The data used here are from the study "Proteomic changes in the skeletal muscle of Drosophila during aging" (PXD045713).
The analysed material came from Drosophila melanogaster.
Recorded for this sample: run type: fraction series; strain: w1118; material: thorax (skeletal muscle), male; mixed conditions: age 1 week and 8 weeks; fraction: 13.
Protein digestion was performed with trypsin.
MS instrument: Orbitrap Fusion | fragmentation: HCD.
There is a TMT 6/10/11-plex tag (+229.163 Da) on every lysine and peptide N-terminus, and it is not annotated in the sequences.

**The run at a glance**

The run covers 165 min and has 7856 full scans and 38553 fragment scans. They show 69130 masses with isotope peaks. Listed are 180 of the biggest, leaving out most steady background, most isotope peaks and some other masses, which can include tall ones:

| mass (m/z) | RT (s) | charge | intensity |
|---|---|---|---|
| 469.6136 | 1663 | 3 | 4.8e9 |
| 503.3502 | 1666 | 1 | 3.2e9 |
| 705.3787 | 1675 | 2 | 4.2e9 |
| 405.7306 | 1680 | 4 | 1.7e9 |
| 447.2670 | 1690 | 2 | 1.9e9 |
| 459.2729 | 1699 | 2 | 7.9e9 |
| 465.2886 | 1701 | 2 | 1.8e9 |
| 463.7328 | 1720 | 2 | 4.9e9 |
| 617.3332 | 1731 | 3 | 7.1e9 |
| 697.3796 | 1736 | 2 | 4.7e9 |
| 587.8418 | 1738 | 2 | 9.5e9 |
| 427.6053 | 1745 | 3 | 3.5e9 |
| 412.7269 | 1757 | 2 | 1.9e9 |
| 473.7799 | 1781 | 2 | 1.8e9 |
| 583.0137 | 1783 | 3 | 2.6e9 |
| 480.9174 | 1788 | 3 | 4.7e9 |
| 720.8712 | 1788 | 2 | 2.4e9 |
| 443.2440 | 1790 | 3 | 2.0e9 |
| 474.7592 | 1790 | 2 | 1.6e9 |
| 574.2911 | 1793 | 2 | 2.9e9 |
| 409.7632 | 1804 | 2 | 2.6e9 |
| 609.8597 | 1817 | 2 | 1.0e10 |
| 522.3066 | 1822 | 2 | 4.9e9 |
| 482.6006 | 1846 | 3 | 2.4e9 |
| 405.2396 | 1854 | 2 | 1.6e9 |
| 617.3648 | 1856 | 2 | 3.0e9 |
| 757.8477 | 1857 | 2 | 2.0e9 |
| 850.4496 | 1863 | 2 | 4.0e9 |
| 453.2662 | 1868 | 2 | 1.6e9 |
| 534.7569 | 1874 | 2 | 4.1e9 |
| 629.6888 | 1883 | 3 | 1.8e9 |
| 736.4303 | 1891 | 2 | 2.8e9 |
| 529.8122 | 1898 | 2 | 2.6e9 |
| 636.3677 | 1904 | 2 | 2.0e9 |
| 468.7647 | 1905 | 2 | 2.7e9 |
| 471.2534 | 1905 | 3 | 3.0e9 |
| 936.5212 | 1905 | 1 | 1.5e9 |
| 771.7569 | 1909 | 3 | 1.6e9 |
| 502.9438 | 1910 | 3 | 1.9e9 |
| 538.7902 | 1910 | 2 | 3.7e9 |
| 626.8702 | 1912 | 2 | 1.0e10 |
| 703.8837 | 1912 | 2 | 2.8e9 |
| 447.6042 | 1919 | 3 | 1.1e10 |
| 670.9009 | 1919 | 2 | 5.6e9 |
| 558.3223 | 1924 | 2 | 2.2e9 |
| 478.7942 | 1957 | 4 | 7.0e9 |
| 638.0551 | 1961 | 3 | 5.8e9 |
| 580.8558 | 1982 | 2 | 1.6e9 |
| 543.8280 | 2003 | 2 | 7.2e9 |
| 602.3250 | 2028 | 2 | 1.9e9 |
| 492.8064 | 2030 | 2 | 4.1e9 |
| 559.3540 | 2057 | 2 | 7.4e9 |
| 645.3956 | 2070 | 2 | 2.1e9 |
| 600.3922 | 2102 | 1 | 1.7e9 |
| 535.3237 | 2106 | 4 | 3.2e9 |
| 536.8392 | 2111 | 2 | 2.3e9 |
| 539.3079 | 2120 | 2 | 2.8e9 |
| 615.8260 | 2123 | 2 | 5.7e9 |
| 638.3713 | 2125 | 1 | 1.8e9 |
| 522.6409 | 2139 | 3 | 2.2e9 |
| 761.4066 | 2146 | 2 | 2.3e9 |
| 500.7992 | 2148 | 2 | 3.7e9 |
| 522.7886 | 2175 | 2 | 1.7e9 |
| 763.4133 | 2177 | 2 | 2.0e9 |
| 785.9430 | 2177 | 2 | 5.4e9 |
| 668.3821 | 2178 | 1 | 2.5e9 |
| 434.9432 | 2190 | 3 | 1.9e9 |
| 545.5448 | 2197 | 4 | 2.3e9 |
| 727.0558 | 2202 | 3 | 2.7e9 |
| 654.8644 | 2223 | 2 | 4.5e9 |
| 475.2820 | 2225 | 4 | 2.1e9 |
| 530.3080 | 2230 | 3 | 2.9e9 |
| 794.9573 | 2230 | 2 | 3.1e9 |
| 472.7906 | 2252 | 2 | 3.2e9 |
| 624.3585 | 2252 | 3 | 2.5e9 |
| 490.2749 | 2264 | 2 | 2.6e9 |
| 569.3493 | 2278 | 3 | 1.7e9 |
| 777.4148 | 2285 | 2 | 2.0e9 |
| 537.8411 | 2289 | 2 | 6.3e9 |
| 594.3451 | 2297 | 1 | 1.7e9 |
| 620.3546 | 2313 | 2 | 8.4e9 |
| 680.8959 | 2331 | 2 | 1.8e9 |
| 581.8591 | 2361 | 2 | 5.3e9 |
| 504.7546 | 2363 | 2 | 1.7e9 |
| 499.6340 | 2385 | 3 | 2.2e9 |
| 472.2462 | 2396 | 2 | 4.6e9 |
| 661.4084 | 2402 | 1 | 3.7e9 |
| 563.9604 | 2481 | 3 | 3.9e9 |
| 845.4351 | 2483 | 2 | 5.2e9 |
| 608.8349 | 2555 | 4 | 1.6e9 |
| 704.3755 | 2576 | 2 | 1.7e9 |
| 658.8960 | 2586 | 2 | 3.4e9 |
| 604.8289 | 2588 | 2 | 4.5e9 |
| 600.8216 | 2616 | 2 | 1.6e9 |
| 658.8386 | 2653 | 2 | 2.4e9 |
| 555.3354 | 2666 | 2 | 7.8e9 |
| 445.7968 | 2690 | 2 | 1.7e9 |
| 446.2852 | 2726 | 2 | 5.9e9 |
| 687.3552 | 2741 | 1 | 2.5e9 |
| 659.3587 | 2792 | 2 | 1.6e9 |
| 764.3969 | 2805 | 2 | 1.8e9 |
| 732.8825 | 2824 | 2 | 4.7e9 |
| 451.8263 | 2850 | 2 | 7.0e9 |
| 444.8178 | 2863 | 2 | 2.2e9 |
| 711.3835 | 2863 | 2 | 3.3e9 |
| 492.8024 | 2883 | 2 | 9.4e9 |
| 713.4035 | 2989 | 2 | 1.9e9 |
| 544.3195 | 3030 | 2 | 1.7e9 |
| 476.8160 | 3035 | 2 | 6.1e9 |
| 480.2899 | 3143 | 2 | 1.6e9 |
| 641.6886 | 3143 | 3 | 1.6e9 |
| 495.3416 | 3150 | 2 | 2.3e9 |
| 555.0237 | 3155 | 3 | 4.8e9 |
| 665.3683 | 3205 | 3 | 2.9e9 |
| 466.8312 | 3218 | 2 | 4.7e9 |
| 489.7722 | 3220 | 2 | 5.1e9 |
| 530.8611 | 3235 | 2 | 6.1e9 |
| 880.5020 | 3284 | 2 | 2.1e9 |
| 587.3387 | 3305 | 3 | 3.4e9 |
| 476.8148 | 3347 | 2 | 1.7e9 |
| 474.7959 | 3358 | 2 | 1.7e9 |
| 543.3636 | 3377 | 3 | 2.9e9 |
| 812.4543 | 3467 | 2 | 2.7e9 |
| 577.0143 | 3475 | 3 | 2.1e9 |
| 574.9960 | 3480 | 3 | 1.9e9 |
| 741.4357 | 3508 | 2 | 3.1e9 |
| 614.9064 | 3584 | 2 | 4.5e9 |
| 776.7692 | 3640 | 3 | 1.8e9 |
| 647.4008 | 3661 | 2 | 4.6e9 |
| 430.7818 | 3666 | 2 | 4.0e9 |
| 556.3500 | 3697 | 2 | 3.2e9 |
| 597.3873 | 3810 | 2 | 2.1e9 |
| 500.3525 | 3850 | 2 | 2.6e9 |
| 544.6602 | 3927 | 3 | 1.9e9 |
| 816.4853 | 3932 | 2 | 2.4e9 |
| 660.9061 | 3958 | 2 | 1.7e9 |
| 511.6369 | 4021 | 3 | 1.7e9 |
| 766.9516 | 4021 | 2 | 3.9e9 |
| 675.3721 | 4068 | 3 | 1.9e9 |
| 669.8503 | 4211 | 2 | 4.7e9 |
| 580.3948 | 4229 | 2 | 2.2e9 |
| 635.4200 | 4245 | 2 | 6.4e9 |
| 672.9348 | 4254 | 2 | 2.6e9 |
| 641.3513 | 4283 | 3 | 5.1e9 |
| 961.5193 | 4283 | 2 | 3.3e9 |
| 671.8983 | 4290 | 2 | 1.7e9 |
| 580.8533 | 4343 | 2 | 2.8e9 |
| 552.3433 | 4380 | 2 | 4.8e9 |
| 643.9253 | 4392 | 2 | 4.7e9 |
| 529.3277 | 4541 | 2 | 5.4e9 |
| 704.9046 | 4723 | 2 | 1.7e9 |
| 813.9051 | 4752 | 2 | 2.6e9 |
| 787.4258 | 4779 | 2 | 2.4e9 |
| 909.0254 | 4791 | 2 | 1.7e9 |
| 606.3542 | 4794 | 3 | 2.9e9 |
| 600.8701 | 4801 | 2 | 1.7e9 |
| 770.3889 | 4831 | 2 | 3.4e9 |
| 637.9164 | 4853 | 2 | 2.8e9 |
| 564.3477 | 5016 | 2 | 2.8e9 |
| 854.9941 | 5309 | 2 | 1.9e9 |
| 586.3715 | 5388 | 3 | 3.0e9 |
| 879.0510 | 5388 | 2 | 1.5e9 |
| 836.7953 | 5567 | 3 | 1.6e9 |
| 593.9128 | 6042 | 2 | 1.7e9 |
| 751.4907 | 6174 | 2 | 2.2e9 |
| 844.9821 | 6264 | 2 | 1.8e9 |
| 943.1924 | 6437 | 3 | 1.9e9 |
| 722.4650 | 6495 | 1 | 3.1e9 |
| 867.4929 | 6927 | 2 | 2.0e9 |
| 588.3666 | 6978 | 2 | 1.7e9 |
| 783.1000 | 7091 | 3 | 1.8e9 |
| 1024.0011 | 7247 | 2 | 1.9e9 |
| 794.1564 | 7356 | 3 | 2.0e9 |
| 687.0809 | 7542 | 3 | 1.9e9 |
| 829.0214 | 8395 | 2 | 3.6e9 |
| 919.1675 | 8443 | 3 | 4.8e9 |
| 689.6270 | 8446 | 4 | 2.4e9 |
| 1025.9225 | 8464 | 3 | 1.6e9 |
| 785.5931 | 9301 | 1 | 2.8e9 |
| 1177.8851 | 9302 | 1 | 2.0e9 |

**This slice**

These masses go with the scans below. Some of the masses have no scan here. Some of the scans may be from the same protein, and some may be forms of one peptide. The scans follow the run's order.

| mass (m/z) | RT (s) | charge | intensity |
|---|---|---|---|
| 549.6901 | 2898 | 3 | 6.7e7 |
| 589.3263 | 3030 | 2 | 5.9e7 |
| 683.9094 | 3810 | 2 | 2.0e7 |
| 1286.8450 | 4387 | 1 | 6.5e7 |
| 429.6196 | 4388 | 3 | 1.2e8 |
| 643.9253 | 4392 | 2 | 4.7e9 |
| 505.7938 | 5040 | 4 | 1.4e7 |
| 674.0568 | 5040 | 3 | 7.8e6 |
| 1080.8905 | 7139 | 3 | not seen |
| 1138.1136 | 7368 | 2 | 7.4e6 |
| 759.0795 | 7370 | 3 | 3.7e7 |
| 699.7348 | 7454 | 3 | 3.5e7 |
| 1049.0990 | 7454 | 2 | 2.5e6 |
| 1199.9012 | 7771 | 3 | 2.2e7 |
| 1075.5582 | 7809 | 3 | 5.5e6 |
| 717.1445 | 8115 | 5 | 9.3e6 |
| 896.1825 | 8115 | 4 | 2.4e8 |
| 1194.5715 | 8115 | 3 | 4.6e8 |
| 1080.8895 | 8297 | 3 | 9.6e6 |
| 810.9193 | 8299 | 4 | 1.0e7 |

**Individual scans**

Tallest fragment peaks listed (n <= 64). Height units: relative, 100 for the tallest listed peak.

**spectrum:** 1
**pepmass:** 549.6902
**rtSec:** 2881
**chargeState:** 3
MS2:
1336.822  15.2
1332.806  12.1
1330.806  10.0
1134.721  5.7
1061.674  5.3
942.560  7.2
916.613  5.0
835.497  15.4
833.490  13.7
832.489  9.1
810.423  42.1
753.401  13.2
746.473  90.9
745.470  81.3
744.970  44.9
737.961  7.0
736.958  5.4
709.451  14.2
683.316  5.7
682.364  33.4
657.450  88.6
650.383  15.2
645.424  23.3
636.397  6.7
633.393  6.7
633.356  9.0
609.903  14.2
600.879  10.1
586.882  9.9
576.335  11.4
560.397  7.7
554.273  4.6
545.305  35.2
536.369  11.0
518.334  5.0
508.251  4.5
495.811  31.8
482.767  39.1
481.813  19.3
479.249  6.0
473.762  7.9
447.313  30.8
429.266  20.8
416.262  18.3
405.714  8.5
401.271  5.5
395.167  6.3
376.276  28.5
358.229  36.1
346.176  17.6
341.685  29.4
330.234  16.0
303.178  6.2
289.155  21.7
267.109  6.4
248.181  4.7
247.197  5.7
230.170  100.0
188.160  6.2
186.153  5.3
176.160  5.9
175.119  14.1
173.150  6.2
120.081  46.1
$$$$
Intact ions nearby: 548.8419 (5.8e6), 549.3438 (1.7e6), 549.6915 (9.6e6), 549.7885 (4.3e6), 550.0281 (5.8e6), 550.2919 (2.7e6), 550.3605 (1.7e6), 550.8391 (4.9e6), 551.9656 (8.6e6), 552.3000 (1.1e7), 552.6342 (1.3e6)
Interpretation: QAFGKPIAK, 99%
Peak labels:
mz,ion
120.081,imm(F)
230.170,cleaved tag
330.234,a1
358.229,b1
376.276,y1
401.271,a2
429.266,b2
447.313,y2
495.811,b5(2+)
536.369,y6(2+)
560.397,y3
576.335,b3
600.879,b7(2+)
609.903,y7(2+)
633.356,b4
633.393,internal AFGK
636.397,b8(2+)
645.424,y8(2+)
657.450,y4

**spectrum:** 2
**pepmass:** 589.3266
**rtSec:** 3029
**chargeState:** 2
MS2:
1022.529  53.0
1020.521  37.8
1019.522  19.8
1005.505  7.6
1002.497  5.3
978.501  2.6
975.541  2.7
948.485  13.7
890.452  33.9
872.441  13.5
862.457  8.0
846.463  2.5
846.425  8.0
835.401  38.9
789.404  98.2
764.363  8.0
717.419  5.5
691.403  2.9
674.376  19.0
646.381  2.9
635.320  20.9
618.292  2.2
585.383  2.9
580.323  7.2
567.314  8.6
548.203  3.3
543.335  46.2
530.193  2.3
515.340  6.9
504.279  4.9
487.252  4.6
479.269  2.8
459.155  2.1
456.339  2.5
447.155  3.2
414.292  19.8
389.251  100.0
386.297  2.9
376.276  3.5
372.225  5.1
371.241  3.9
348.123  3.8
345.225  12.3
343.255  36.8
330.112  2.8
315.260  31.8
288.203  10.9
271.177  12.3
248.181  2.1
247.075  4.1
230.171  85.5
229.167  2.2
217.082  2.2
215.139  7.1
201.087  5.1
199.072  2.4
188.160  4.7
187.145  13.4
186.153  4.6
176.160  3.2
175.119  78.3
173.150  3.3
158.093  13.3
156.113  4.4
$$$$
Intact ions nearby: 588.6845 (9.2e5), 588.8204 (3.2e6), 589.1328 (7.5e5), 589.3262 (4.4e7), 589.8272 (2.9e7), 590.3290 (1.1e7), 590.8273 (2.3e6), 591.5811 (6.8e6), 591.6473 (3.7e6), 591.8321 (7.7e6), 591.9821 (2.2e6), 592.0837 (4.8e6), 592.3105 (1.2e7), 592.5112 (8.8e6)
Interpretation: IAEMDTIR, 99%
Peak labels:
mz,ion
158.093,y1-NH3
175.119,y1
187.145,internal TI-CO
199.072,internal DT-H2O
201.087,internal AE
215.139,internal TI
217.082,internal DT
230.171,cleaved tag
247.075,internal MD
271.177,y2-NH3
288.203,y2
315.260,a1
330.112,internal MDT-H2O
343.255,b1
348.123,internal MDT
371.241,y3-H2O
372.225,y3-NH3
386.297,a2
389.251,y3
414.292,b2
447.155,internal AEMD
487.252,y4-NH3
504.279,y4
515.340,a3
543.335,b3
580.323,precursor-H2O(2+)
618.292,y5-NH3
635.320,y5
646.381,a4
674.376,b4
764.363,y6
789.404,b5
835.401,y7
862.457,a6
872.441,b6-H2O
890.452,b6

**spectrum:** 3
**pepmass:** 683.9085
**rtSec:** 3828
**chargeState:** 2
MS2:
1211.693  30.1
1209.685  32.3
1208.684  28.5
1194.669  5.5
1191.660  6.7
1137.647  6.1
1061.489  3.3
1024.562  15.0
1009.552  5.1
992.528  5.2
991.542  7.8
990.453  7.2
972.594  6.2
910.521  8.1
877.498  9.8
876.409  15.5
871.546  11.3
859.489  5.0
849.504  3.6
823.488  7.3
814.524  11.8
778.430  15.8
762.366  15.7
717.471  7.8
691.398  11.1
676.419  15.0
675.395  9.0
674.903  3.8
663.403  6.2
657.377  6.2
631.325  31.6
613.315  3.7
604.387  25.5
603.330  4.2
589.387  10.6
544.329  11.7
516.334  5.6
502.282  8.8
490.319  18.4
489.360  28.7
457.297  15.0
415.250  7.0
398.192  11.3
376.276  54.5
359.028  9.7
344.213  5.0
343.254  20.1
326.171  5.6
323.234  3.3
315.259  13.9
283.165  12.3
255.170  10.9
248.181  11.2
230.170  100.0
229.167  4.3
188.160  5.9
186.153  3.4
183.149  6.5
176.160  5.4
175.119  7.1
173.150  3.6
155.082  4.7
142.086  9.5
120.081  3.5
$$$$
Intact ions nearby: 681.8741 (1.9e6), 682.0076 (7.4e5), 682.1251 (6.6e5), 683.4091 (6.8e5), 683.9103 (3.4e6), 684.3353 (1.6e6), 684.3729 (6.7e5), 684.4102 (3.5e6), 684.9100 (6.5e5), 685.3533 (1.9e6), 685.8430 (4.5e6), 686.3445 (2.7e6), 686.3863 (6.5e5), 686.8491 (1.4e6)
Interpretation: LNSFSVNK, 99%
Peak labels:
mz,ion
120.081,imm(F)
230.170,cleaved tag
315.259,a1
343.254,b1
376.276,y1
457.297,b2
490.319,y2
516.334,a3
544.329,b3
589.387,y3
663.403,a4
674.903,precursor-H2O(2+)
675.395,precursor-NH3(2+)
676.419,y4
691.398,b4
778.430,b5
823.488,y5
849.504,a6
859.489,b6-H2O
877.498,b6
910.521,y6
991.542,b7
1024.562,y7

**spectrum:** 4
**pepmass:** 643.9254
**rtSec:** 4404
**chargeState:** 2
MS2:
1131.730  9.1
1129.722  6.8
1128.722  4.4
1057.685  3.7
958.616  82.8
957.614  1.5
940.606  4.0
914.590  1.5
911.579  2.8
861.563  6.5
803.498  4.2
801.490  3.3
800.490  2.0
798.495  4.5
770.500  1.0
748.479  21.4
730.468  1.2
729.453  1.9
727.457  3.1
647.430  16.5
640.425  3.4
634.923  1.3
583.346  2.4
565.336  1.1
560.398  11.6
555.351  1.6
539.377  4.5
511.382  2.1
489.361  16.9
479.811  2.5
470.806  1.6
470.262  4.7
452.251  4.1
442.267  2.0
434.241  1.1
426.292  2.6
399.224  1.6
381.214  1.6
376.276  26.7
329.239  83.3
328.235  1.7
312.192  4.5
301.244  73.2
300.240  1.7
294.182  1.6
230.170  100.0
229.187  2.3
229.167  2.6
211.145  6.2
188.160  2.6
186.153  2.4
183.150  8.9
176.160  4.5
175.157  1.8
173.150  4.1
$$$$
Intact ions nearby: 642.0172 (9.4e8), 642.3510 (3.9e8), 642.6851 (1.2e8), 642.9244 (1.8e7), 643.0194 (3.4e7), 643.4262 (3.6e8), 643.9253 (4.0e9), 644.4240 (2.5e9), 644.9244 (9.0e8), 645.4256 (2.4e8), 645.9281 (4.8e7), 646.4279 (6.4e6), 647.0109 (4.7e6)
Interpretation: VPLTSALK, 99%
Peak labels:
mz,ion
183.150,internal PL-CO
211.145,internal PL
230.170,cleaved tag
294.182,internal PLT-H2O
301.244,a1
312.192,internal PLT
329.239,b1
376.276,y1
399.224,internal PLTS
426.292,b2
470.262,internal PLTSA
470.806,y7-H2O(2+)
479.811,y7(2+)
489.361,y2
511.382,a3
539.377,b3
560.398,y3
583.346,internal PLTSAL
634.923,precursor-H2O(2+)
640.425,b4
647.430,y4
727.457,b5
730.468,y5-H2O
748.479,y5
770.500,a6
798.495,b6
861.563,y6
911.579,b7
940.606,y7-H2O
958.616,y7

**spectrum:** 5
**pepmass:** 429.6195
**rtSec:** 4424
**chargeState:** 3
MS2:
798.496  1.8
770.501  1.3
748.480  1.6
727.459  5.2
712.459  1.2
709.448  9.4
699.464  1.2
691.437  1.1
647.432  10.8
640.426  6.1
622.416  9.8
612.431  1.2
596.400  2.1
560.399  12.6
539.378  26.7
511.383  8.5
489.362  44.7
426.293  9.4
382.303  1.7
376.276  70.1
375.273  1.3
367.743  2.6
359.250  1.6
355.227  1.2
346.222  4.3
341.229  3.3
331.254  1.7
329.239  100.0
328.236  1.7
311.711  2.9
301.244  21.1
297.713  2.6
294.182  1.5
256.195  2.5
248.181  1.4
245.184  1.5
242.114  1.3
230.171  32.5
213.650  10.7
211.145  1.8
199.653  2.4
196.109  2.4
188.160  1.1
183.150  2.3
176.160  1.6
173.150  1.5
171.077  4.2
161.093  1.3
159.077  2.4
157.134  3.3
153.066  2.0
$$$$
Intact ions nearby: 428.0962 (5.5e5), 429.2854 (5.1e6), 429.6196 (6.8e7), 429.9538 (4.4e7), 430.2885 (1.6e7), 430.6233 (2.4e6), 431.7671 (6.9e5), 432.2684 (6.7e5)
The same neutral mass as scan 4, in a different charge state and at about the same time. Recurring here: scan 4's b4, b5, b6, y1, y2, y3, y4 and y5.
Interpretation: VPLTSALK, 99%
Peak labels:
mz,ion
159.077,internal SA
183.150,internal PL-CO
211.145,internal PL
230.171,cleaved tag
245.184,y2(2+)
301.244,a1
329.239,b1
359.250,y1-NH3
376.276,y1
426.293,b2
489.362,y2
511.383,a3
539.378,b3
560.399,y3
612.431,a4
622.416,b4-H2O
640.426,b4
647.432,y4
699.464,a5
709.448,b5-H2O
727.459,b5
748.480,y5
770.501,a6
798.496,b6

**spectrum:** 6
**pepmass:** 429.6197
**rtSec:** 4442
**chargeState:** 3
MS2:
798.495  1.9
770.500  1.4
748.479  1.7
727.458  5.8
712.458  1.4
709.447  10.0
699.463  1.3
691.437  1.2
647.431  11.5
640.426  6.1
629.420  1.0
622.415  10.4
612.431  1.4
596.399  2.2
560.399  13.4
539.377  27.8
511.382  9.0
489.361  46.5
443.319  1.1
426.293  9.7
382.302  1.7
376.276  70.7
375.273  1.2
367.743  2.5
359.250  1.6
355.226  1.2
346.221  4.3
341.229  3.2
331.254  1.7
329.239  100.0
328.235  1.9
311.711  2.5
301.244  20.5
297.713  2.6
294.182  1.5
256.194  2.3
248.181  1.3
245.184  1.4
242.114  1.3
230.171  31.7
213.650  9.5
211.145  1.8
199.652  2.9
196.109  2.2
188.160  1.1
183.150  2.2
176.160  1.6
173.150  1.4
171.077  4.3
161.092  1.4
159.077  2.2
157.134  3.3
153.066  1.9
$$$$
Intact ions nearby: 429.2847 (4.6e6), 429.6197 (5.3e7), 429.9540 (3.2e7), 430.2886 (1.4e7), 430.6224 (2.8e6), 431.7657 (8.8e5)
The same precursor as scan 5 and at about the same time. Recurring here: scan 5's b5, b6, y1, y2, y2(2+), y3, y4 and y5.
Interpretation: VPLTSALK, 99%
Peak labels:
mz,ion
159.077,internal SA
183.150,internal PL-CO
211.145,internal PL
230.171,cleaved tag
245.184,y2(2+)
301.244,a1
329.239,b1
359.250,y1-NH3
376.276,y1
426.293,b2
489.361,y2
511.382,a3
539.377,b3
560.399,y3
612.431,a4
622.415,b4-H2O
629.420,y4-H2O
640.426,b4
647.431,y4
699.463,a5
709.447,b5-H2O
727.458,b5
748.479,y5
770.500,a6
798.495,b6

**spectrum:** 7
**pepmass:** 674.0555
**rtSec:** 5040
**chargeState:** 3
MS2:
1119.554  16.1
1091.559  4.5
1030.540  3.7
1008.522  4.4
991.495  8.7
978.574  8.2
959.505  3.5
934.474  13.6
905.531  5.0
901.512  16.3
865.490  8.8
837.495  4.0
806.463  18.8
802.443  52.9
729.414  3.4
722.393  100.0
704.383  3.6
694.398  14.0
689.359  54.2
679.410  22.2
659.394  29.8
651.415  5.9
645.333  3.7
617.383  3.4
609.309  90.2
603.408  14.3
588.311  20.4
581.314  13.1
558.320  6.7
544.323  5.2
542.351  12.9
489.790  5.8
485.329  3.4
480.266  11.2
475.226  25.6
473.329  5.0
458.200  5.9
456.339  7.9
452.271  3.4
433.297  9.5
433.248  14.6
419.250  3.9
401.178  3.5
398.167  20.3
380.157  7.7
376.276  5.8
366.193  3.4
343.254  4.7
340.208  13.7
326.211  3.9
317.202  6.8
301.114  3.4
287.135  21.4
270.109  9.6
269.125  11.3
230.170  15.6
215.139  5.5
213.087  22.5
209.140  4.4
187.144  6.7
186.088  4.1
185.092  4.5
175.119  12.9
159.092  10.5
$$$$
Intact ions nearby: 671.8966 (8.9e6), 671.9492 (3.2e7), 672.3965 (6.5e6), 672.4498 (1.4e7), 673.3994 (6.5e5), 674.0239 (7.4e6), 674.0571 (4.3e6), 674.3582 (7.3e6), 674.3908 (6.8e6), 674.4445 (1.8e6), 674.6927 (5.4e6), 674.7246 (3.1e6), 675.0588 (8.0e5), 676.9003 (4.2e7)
Interpretation: AALGHWIHVFPEGK, 99%
Peak labels:
mz,ion
159.092,imm(W)
230.170,cleaved tag
340.208,b5(2+)
376.276,y1
433.248,b6(2+)
433.297,y2
485.329,b3
489.790,b7(2+)
542.351,b4
558.320,b8(2+)
651.415,a5
659.394,y4
679.410,b5
806.463,y5
837.495,a6
865.490,b6
905.531,y6
978.574,b7

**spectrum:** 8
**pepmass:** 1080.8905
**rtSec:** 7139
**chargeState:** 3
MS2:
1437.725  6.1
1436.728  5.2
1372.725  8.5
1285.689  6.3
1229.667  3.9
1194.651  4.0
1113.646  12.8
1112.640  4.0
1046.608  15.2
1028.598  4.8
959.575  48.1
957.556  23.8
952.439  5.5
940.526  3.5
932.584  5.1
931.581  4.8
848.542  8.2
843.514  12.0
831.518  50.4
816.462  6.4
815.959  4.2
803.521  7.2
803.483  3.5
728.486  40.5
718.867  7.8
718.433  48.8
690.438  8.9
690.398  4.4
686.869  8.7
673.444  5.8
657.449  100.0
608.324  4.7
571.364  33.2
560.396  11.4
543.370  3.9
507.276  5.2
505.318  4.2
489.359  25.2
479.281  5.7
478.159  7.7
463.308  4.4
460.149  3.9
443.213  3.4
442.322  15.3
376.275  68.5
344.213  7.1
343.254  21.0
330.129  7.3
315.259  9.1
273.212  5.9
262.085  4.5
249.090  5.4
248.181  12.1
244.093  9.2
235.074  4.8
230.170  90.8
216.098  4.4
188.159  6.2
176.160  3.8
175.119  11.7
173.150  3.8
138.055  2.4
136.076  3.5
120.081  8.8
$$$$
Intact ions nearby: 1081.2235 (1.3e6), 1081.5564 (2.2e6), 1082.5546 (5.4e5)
Interpretation: IVEFLQSM(+15.99)NEISAM(+15.99)TGDGVNDAPALK, 99%
Peak labels:
mz,ion
120.081,imm(F)
216.098,internal QS
230.170,cleaved tag
235.074,internal SM(+15.99)
244.093,internal NE
249.090,internal M(+15.99)T
262.085,internal M(+15.99)N
315.259,a1
343.254,b1
376.275,y1
442.322,b2
478.159,internal SM(+15.99)NE
479.281,y7(2+)
489.359,y2
543.370,a3
560.396,y3
571.364,b3
657.449,y4
690.438,a4
718.433,b4
728.486,y5
803.521,a5
831.518,b5
843.514,y6
931.581,a6
932.584,a6 iso1
940.526,y7-NH3
957.556,y7
959.575,b6
1028.598,b7-H2O
1046.608,b7
1113.646,y9
1285.689,y11
1372.725,b10-CH4SO
1436.728,b10
1437.725,b10 iso1

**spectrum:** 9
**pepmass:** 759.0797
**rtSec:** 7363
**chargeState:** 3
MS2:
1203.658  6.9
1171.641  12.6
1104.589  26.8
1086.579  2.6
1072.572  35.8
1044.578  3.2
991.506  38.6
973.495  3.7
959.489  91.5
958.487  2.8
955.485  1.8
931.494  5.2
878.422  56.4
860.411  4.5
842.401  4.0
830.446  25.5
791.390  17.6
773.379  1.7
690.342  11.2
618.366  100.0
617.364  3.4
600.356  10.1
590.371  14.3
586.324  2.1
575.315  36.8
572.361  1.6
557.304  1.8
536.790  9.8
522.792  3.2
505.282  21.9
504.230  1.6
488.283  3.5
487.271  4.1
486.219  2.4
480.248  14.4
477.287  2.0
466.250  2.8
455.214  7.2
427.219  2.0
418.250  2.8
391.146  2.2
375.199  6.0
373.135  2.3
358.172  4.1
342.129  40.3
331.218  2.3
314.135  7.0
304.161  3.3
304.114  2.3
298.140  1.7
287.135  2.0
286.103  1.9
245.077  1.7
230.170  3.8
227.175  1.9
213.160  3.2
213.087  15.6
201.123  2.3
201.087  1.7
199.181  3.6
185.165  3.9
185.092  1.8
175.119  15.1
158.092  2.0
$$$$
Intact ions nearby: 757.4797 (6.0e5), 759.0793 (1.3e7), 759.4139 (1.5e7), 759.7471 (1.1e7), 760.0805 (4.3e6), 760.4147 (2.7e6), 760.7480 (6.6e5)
Interpretation: TSSIPDELVILSTDSLAER, 99%
Peak labels:
mz,ion
158.092,y1-NH3
175.119,y1
185.092,internal PD-CO
185.165,internal LV-CO
199.181,internal IL-CO
201.087,internal AE
201.123,internal SI
213.087,internal PD
213.160,internal LV
227.175,internal IL
230.170,cleaved tag
245.077,internal DE
286.103,internal STD-H2O
287.135,y2-NH3
304.114,internal STD
304.161,y2
331.218,b1
342.129,internal PDE
358.172,y3-NH3
375.199,y3
391.146,internal STDS
418.250,b2
455.214,internal IPDE
477.287,a3
487.271,b3-H2O
488.283,y4
505.282,b3
557.304,y5-H2O
575.315,y5
590.371,a4
600.356,b4-H2O
618.366,b4
690.342,y6
773.379,y7-H2O
791.390,y7
830.446,b6
860.411,y8-H2O
878.422,y8
931.494,a7
959.489,b7
973.495,y9-H2O
991.506,y9
1044.578,a8
1072.572,b8
1086.579,y10-H2O
1104.589,y10
1171.641,b9
1203.658,y11

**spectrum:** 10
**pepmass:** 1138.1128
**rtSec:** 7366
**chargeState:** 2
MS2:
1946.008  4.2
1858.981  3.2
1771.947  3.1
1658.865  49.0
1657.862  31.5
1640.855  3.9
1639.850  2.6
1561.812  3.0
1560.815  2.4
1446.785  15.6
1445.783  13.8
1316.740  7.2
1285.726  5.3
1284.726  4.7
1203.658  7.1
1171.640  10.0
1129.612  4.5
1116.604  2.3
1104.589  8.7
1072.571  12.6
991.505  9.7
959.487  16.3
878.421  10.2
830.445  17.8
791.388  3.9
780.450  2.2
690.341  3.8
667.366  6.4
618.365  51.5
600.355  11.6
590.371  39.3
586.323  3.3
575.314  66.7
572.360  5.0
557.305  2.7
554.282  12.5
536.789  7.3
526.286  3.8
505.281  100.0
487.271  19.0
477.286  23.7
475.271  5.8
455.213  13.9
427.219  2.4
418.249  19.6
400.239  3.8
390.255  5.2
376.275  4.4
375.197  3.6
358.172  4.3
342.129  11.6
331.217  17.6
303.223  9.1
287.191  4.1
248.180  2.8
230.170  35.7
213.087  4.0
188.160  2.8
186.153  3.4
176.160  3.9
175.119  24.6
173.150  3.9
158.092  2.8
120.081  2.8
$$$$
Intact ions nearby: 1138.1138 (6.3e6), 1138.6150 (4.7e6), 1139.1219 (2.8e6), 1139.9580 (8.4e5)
Same neutral mass as scan 9, in a different charge state and at about the same time. Shared peaks include scan 9's y3, y5, y6, y7, y8, y9, y10 and y11.
Interpretation: TSSIPDELVILSTDSLAER, 99%
Peak labels:
mz,ion
158.092,y1-NH3
175.119,y1
213.087,internal PD
230.170,cleaved tag
303.223,a1
331.217,b1
342.129,internal PDE
358.172,y3-NH3
375.197,y3
390.255,a2
400.239,b2-H2O
418.249,b2
455.213,internal IPDE
477.286,a3
487.271,b3-H2O
505.281,b3
554.282,internal PDELV
557.305,y5-H2O
575.314,y5
590.371,a4
600.355,b4-H2O
618.365,b4
667.366,internal PDELVI
690.341,y6
791.388,y7
830.445,b6
878.421,y8
959.487,b7
991.505,y9
1072.571,b8
1104.589,y10
1171.640,b9
1203.658,y11
1284.726,b10
1285.726,b10 iso1
1316.740,y12
1445.783,y13
1446.785,y13 iso1
1560.815,y14
1561.812,y14 iso1
1639.850,y15-H2O
1640.855,y15-H2O iso1
1657.862,y15
1658.865,y15 iso1

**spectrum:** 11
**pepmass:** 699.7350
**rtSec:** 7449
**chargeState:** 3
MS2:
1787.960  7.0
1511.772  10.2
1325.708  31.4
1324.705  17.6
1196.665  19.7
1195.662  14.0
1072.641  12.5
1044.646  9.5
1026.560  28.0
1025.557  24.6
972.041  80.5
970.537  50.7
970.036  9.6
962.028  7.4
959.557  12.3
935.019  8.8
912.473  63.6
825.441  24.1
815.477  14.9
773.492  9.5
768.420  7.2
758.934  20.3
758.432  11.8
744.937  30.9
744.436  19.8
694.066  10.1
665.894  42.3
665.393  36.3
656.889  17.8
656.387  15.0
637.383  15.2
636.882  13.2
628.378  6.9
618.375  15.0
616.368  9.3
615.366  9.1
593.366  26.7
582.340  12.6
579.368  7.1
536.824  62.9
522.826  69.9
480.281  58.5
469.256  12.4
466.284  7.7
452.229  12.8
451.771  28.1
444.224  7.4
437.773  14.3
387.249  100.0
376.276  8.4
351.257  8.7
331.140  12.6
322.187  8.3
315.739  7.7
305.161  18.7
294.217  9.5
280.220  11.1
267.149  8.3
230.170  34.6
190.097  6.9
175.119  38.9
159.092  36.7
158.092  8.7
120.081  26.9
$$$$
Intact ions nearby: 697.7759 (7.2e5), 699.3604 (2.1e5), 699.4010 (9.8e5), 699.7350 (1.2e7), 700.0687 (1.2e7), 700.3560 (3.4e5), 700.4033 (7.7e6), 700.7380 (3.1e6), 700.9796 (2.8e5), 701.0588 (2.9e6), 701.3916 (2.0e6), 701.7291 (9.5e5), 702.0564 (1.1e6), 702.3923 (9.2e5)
Interpretation: KADEGLISGWLFFR, 99%
Peak labels:
mz,ion
120.081,imm(F)
158.092,y1-NH3
159.092,imm(W)
175.119,y1
230.170,cleaved tag
294.217,b1(2+)
305.161,y2-NH3
322.187,y2
331.140,internal SGW
387.249,b3(2+)
444.224,internal ISGW
451.771,b4(2+)
452.229,y3-NH3
469.256,y3
480.281,b5(2+)
536.824,b6(2+)
582.340,y4
593.366,b7(2+)
636.882,b8(2+)
637.383,b8(2+) iso1
656.387,b9-H2O(2+)
656.889,b9-H2O(2+) iso1
665.393,b9(2+)
665.894,b9(2+) iso1
694.066,precursor-NH3(3+)
758.432,b10(2+)
758.934,b10(2+) iso1
768.420,y5
773.492,b3
825.441,y6
912.473,y7
959.557,b5
1025.557,y8
1026.560,y8 iso1
1044.646,a6
1072.641,b6
1195.662,y10
1196.665,y10 iso1
1324.705,y11

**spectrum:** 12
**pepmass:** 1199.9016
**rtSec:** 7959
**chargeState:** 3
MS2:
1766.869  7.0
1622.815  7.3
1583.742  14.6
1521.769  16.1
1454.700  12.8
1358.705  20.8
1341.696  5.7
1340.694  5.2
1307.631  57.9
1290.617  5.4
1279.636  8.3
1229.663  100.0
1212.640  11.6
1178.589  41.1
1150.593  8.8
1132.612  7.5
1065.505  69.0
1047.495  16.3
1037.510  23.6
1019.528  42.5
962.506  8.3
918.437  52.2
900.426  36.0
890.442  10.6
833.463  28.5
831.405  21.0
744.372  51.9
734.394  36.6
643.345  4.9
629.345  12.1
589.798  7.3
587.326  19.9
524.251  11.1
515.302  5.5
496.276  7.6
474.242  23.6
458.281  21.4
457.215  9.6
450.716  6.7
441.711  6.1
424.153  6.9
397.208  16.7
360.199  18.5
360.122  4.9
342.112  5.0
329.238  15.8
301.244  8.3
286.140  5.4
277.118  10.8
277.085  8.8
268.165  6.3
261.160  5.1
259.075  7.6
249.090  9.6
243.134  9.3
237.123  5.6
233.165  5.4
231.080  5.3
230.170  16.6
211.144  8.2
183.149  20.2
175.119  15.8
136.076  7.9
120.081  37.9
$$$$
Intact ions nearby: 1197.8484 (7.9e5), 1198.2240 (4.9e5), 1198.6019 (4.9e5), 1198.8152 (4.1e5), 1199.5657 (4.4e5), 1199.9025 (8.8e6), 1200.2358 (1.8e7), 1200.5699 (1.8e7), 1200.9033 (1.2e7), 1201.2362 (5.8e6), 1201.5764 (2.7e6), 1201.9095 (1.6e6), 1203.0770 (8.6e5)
Interpretation: VEGNDSSFLEFEM(+15.99)TGSTYEPIGEVFLNGQR, 99%
Peak labels:
mz,ion
120.081,imm(F)
136.076,imm(Y)
175.119,y1
183.149,internal PI-CO
211.144,internal PI
230.170,cleaved tag
231.080,internal M(+15.99)T-H2O
233.165,internal FL-CO
243.134,internal LE
249.090,internal M(+15.99)T
259.075,internal EM(+15.99)-H2O
261.160,internal FL
268.165,internal PIG
277.085,internal EM(+15.99)
277.118,internal EF
286.140,internal GEV
301.244,a1
329.238,b1
360.199,y3
397.208,internal EPIG
424.153,internal FEM(+15.99)
457.215,y4-NH3
458.281,b2
474.242,y4
496.276,internal PIGEV
515.302,b3
587.326,y5
629.345,b4
643.345,internal PIGEVF
734.394,y6
744.372,b5
831.405,b6
833.463,y7
890.442,a7
900.426,b7-H2O
918.437,b7
962.506,y8
1019.528,y9
1037.510,a8
1047.495,b8-H2O
1065.505,b8
1132.612,y10
1150.593,a9
1178.589,b9
1212.640,y11-NH3
1229.663,y11
1279.636,a10
1307.631,b10
1340.694,y12-H2O
1341.696,y12-H2O iso1
1358.705,y12
1454.700,b11
1521.769,y13
1583.742,b12
1622.815,y14
1766.869,y16

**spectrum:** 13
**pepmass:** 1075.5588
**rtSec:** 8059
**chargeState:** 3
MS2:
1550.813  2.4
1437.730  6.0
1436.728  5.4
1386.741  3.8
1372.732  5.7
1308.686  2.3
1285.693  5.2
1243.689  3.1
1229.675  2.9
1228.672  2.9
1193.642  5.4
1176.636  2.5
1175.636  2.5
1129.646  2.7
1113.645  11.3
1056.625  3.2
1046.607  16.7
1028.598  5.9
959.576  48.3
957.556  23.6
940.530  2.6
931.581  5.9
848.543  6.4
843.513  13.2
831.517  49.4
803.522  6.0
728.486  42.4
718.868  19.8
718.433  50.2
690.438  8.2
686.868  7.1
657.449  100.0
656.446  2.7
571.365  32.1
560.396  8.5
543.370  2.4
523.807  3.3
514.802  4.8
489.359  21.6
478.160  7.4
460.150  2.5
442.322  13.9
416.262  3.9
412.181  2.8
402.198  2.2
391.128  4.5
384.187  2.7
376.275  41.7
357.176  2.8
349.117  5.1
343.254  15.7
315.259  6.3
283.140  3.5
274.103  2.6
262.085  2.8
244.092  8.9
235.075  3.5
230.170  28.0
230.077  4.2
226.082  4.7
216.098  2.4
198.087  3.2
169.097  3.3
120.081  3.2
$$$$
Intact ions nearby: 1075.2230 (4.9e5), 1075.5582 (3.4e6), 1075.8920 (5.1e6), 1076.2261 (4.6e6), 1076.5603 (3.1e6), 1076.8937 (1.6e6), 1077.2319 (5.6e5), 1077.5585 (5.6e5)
Compared with scan 8, the neutral mass is about 16.00 Da lighter. The peaks in common include that scan's y2, y3, y4, y5, y6, y7, y9 and y11.
Interpretation: IVEFLQSM(+15.99)NEISAMTGDGVNDAPALK, 99%
Peak labels:
mz,ion
120.081,imm(F)
169.097,internal AP
198.087,internal QS-H2O
216.098,internal QS
226.082,internal NE-H2O
230.077,internal ND
230.170,cleaved tag
235.075,internal SM(+15.99)
244.092,internal NE
262.085,internal M(+15.99)N
274.103,internal TGD
315.259,a1
343.254,b1
349.117,internal SM(+15.99)N
357.176,internal NEI
376.275,y1
391.128,internal M(+15.99)NE
442.322,b2
478.160,internal SM(+15.99)NE
489.359,y2
543.370,a3
560.396,y3
571.365,b3
657.449,y4
690.438,a4
718.433,b4
728.486,y5
803.522,a5
831.517,b5
843.513,y6
931.581,a6
940.530,y7-NH3
957.556,y7
959.576,b6
1028.598,b7-H2O
1046.607,b7
1056.625,y8
1113.645,y9
1129.646,b8-CH4SO
1175.636,b8-H2O
1176.636,b8-H2O iso1
1193.642,b8
1228.672,y10
1229.675,y10 iso1
1243.689,b9-CH4SO
1285.693,y11
1372.732,b10-CH4SO
1386.741,y12
1436.728,b10
1437.730,b10 iso1

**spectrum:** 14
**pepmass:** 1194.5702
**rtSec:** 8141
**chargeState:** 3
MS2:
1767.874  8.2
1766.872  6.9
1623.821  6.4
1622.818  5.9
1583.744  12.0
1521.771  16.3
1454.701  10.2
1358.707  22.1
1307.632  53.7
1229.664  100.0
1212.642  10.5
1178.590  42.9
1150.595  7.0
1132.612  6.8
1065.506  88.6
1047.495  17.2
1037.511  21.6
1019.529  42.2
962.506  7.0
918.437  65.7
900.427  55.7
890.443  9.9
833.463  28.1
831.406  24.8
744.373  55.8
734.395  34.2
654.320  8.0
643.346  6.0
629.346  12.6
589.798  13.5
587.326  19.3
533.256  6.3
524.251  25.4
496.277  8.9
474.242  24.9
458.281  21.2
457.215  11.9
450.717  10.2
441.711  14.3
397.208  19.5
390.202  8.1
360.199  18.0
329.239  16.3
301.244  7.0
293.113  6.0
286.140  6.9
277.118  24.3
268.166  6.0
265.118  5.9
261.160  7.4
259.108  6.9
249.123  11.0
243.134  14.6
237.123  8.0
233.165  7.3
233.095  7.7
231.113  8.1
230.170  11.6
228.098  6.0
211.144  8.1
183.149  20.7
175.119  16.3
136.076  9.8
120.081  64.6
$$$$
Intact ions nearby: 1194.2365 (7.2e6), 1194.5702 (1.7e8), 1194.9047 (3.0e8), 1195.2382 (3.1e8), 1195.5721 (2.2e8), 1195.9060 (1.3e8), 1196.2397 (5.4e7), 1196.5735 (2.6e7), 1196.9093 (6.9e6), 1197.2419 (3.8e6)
Against scan 12, this peptide measures about 15.99 Da lighter. Shared peaks include that scan's y8, y9, y10, y11, y12, y13, y14 and y16.
Interpretation: VEGNDSSFLEFEMTGSTYEPIGEVFLNGQR, 99%
Peak labels:
mz,ion
120.081,imm(F)
136.076,imm(Y)
175.119,y1
183.149,internal PI-CO
211.144,internal PI
230.170,cleaved tag
233.095,internal MT
233.165,internal FL-CO
237.123,internal TY-CO
243.134,internal LE
249.123,internal EF-CO
259.108,internal EF-H2O
261.160,internal FL
265.118,internal TY
268.166,internal PIG
277.118,internal EF
286.140,internal GEV
293.113,internal YE
301.244,a1
329.239,b1
360.199,y3
390.202,internal FLE
397.208,internal EPIG
457.215,y4-NH3
458.281,b2
474.242,y4
496.277,internal PIGEV
587.326,y5
629.346,b4
643.346,internal PIGEVF
734.395,y6
744.373,b5
831.406,b6
833.463,y7
890.443,a7
900.427,b7-H2O
918.437,b7
962.506,y8
1019.529,y9
1037.511,a8
1047.495,b8-H2O
1065.506,b8
1132.612,y10
1150.595,a9
1178.590,b9
1212.642,y11-NH3
1229.664,y11
1307.632,b10
1358.707,y12
1454.701,b11
1521.771,y13
1583.744,b12
1622.818,y14
1623.821,y14 iso1
1766.872,y16
1767.874,y16 iso1

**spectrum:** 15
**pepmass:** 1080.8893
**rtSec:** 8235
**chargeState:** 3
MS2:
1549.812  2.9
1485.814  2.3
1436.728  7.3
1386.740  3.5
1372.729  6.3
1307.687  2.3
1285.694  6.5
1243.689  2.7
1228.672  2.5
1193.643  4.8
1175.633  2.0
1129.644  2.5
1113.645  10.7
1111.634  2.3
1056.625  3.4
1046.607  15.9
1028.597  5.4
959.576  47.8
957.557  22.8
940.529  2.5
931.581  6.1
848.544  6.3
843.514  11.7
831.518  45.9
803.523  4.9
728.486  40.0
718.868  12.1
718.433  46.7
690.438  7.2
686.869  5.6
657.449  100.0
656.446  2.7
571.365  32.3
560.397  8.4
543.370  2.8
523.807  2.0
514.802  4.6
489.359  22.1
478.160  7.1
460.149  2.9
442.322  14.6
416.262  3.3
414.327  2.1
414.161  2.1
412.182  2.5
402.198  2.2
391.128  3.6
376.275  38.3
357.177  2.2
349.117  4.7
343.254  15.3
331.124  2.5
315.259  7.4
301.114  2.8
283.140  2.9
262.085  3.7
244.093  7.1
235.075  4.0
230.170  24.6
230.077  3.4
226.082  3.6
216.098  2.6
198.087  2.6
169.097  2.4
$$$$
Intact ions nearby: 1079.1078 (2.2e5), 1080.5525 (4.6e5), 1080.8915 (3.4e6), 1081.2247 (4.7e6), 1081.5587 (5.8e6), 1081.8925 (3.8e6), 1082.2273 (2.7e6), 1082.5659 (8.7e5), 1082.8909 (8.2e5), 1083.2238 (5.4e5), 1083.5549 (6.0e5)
Same precursor as scan 8, but 18 min later. The peaks in common include that scan's y2, y3, y4, y5, y6, y7, y9 and y11.
Interpretation: IVEFLQSM(+15.99)NEISAM(+15.99)TGDGVNDAPALK, 99%
Peak labels:
mz,ion
169.097,internal AP
198.087,internal QS-H2O
216.098,internal QS
226.082,internal NE-H2O
230.077,internal ND
230.170,cleaved tag
235.075,internal SM(+15.99)
244.093,internal NE
262.085,internal M(+15.99)N
301.114,internal NDA
315.259,a1
331.124,internal TGDG
343.254,b1
349.117,internal SM(+15.99)N
357.177,internal NEI
376.275,y1
391.128,internal M(+15.99)NE
414.327,a2
442.322,b2
478.160,internal SM(+15.99)NE
489.359,y2
543.370,a3
560.397,y3
571.365,b3
657.449,y4
690.438,a4
718.433,b4
728.486,y5
803.523,a5
831.518,b5
843.514,y6
931.581,a6
940.529,y7-NH3
957.557,y7
959.576,b6
1028.597,b7-H2O
1046.607,b7
1056.625,y8
1113.645,y9
1129.644,b8-CH4SO
1175.633,b8-H2O
1193.643,b8
1228.672,y10
1243.689,b9-CH4SO
1285.694,y11
1307.687,b9
1372.729,b10-CH4SO
1386.740,y12
1436.728,b10
1485.814,b11-CH4SO
1549.812,b11

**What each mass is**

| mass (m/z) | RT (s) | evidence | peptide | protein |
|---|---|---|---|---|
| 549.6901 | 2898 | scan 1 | QAFGKPIAK | Arc42 |
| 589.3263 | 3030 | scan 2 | IAEMDTIR | Uncharacterized protein, isoform D (M9PCE3) |
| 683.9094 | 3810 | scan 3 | LNSFSVNK | SERCA |
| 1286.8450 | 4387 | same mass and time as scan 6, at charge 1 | VPLTSALK | SERCA |
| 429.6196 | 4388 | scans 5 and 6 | VPLTSALK | SERCA |
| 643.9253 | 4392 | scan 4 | VPLTSALK | SERCA |
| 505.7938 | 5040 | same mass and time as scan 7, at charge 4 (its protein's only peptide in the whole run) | AALGHWIHVFPEGK | Taz (rests on one peptide) |
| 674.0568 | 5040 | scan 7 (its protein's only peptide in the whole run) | AALGHWIHVFPEGK | Taz (rests on one peptide) |
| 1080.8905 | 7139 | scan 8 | IVEFLQSM(+15.99)NEISAM(+15.99)TGDGVNDAPALK | SERCA |
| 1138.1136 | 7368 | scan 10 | TSSIPDELVILSTDSLAER | Uncharacterized protein, isoform D (M9PCE3) |
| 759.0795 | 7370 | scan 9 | TSSIPDELVILSTDSLAER | Uncharacterized protein, isoform D (M9PCE3) |
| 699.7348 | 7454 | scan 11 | KADEGLISGWLFFR | SERCA |
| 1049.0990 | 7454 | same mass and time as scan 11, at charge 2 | KADEGLISGWLFFR | SERCA |
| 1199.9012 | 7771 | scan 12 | VEGNDSSFLEFEM(+15.99)TGSTYEPIGEVFLNGQR | SERCA |
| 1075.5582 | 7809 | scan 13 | IVEFLQSM(+15.99)NEISAMTGDGVNDAPALK | SERCA |
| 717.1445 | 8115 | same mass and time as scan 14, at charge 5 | VEGNDSSFLEFEMTGSTYEPIGEVFLNGQR | SERCA |
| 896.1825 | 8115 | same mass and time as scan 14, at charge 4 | VEGNDSSFLEFEMTGSTYEPIGEVFLNGQR | SERCA |
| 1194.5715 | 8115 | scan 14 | VEGNDSSFLEFEMTGSTYEPIGEVFLNGQR | SERCA |
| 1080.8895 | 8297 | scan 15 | IVEFLQSM(+15.99)NEISAM(+15.99)TGDGVNDAPALK | SERCA |
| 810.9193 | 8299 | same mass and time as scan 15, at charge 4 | IVEFLQSM(+15.99)NEISAM(+15.99)TGDGVNDAPALK | SERCA |

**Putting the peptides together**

- Scans 2, 9 and 10: 2 peptides of Uncharacterized protein, isoform D (Dmel\CG18304, M9PCE3). These scans cover residues 172-190 and 1190-1197 of its 1901 residues.
- Scans 3, 4, 5, 6, 8, 11, 12, 13, 14 and 15: 5 peptides of Calcium-transporting ATPase sarcoplasmic/endoplasmic reticulum type (SERCA, P22700). These scans cover residues 372-401, 452-459, 535-542, 687-712 and 823-836 of its 1020 residues.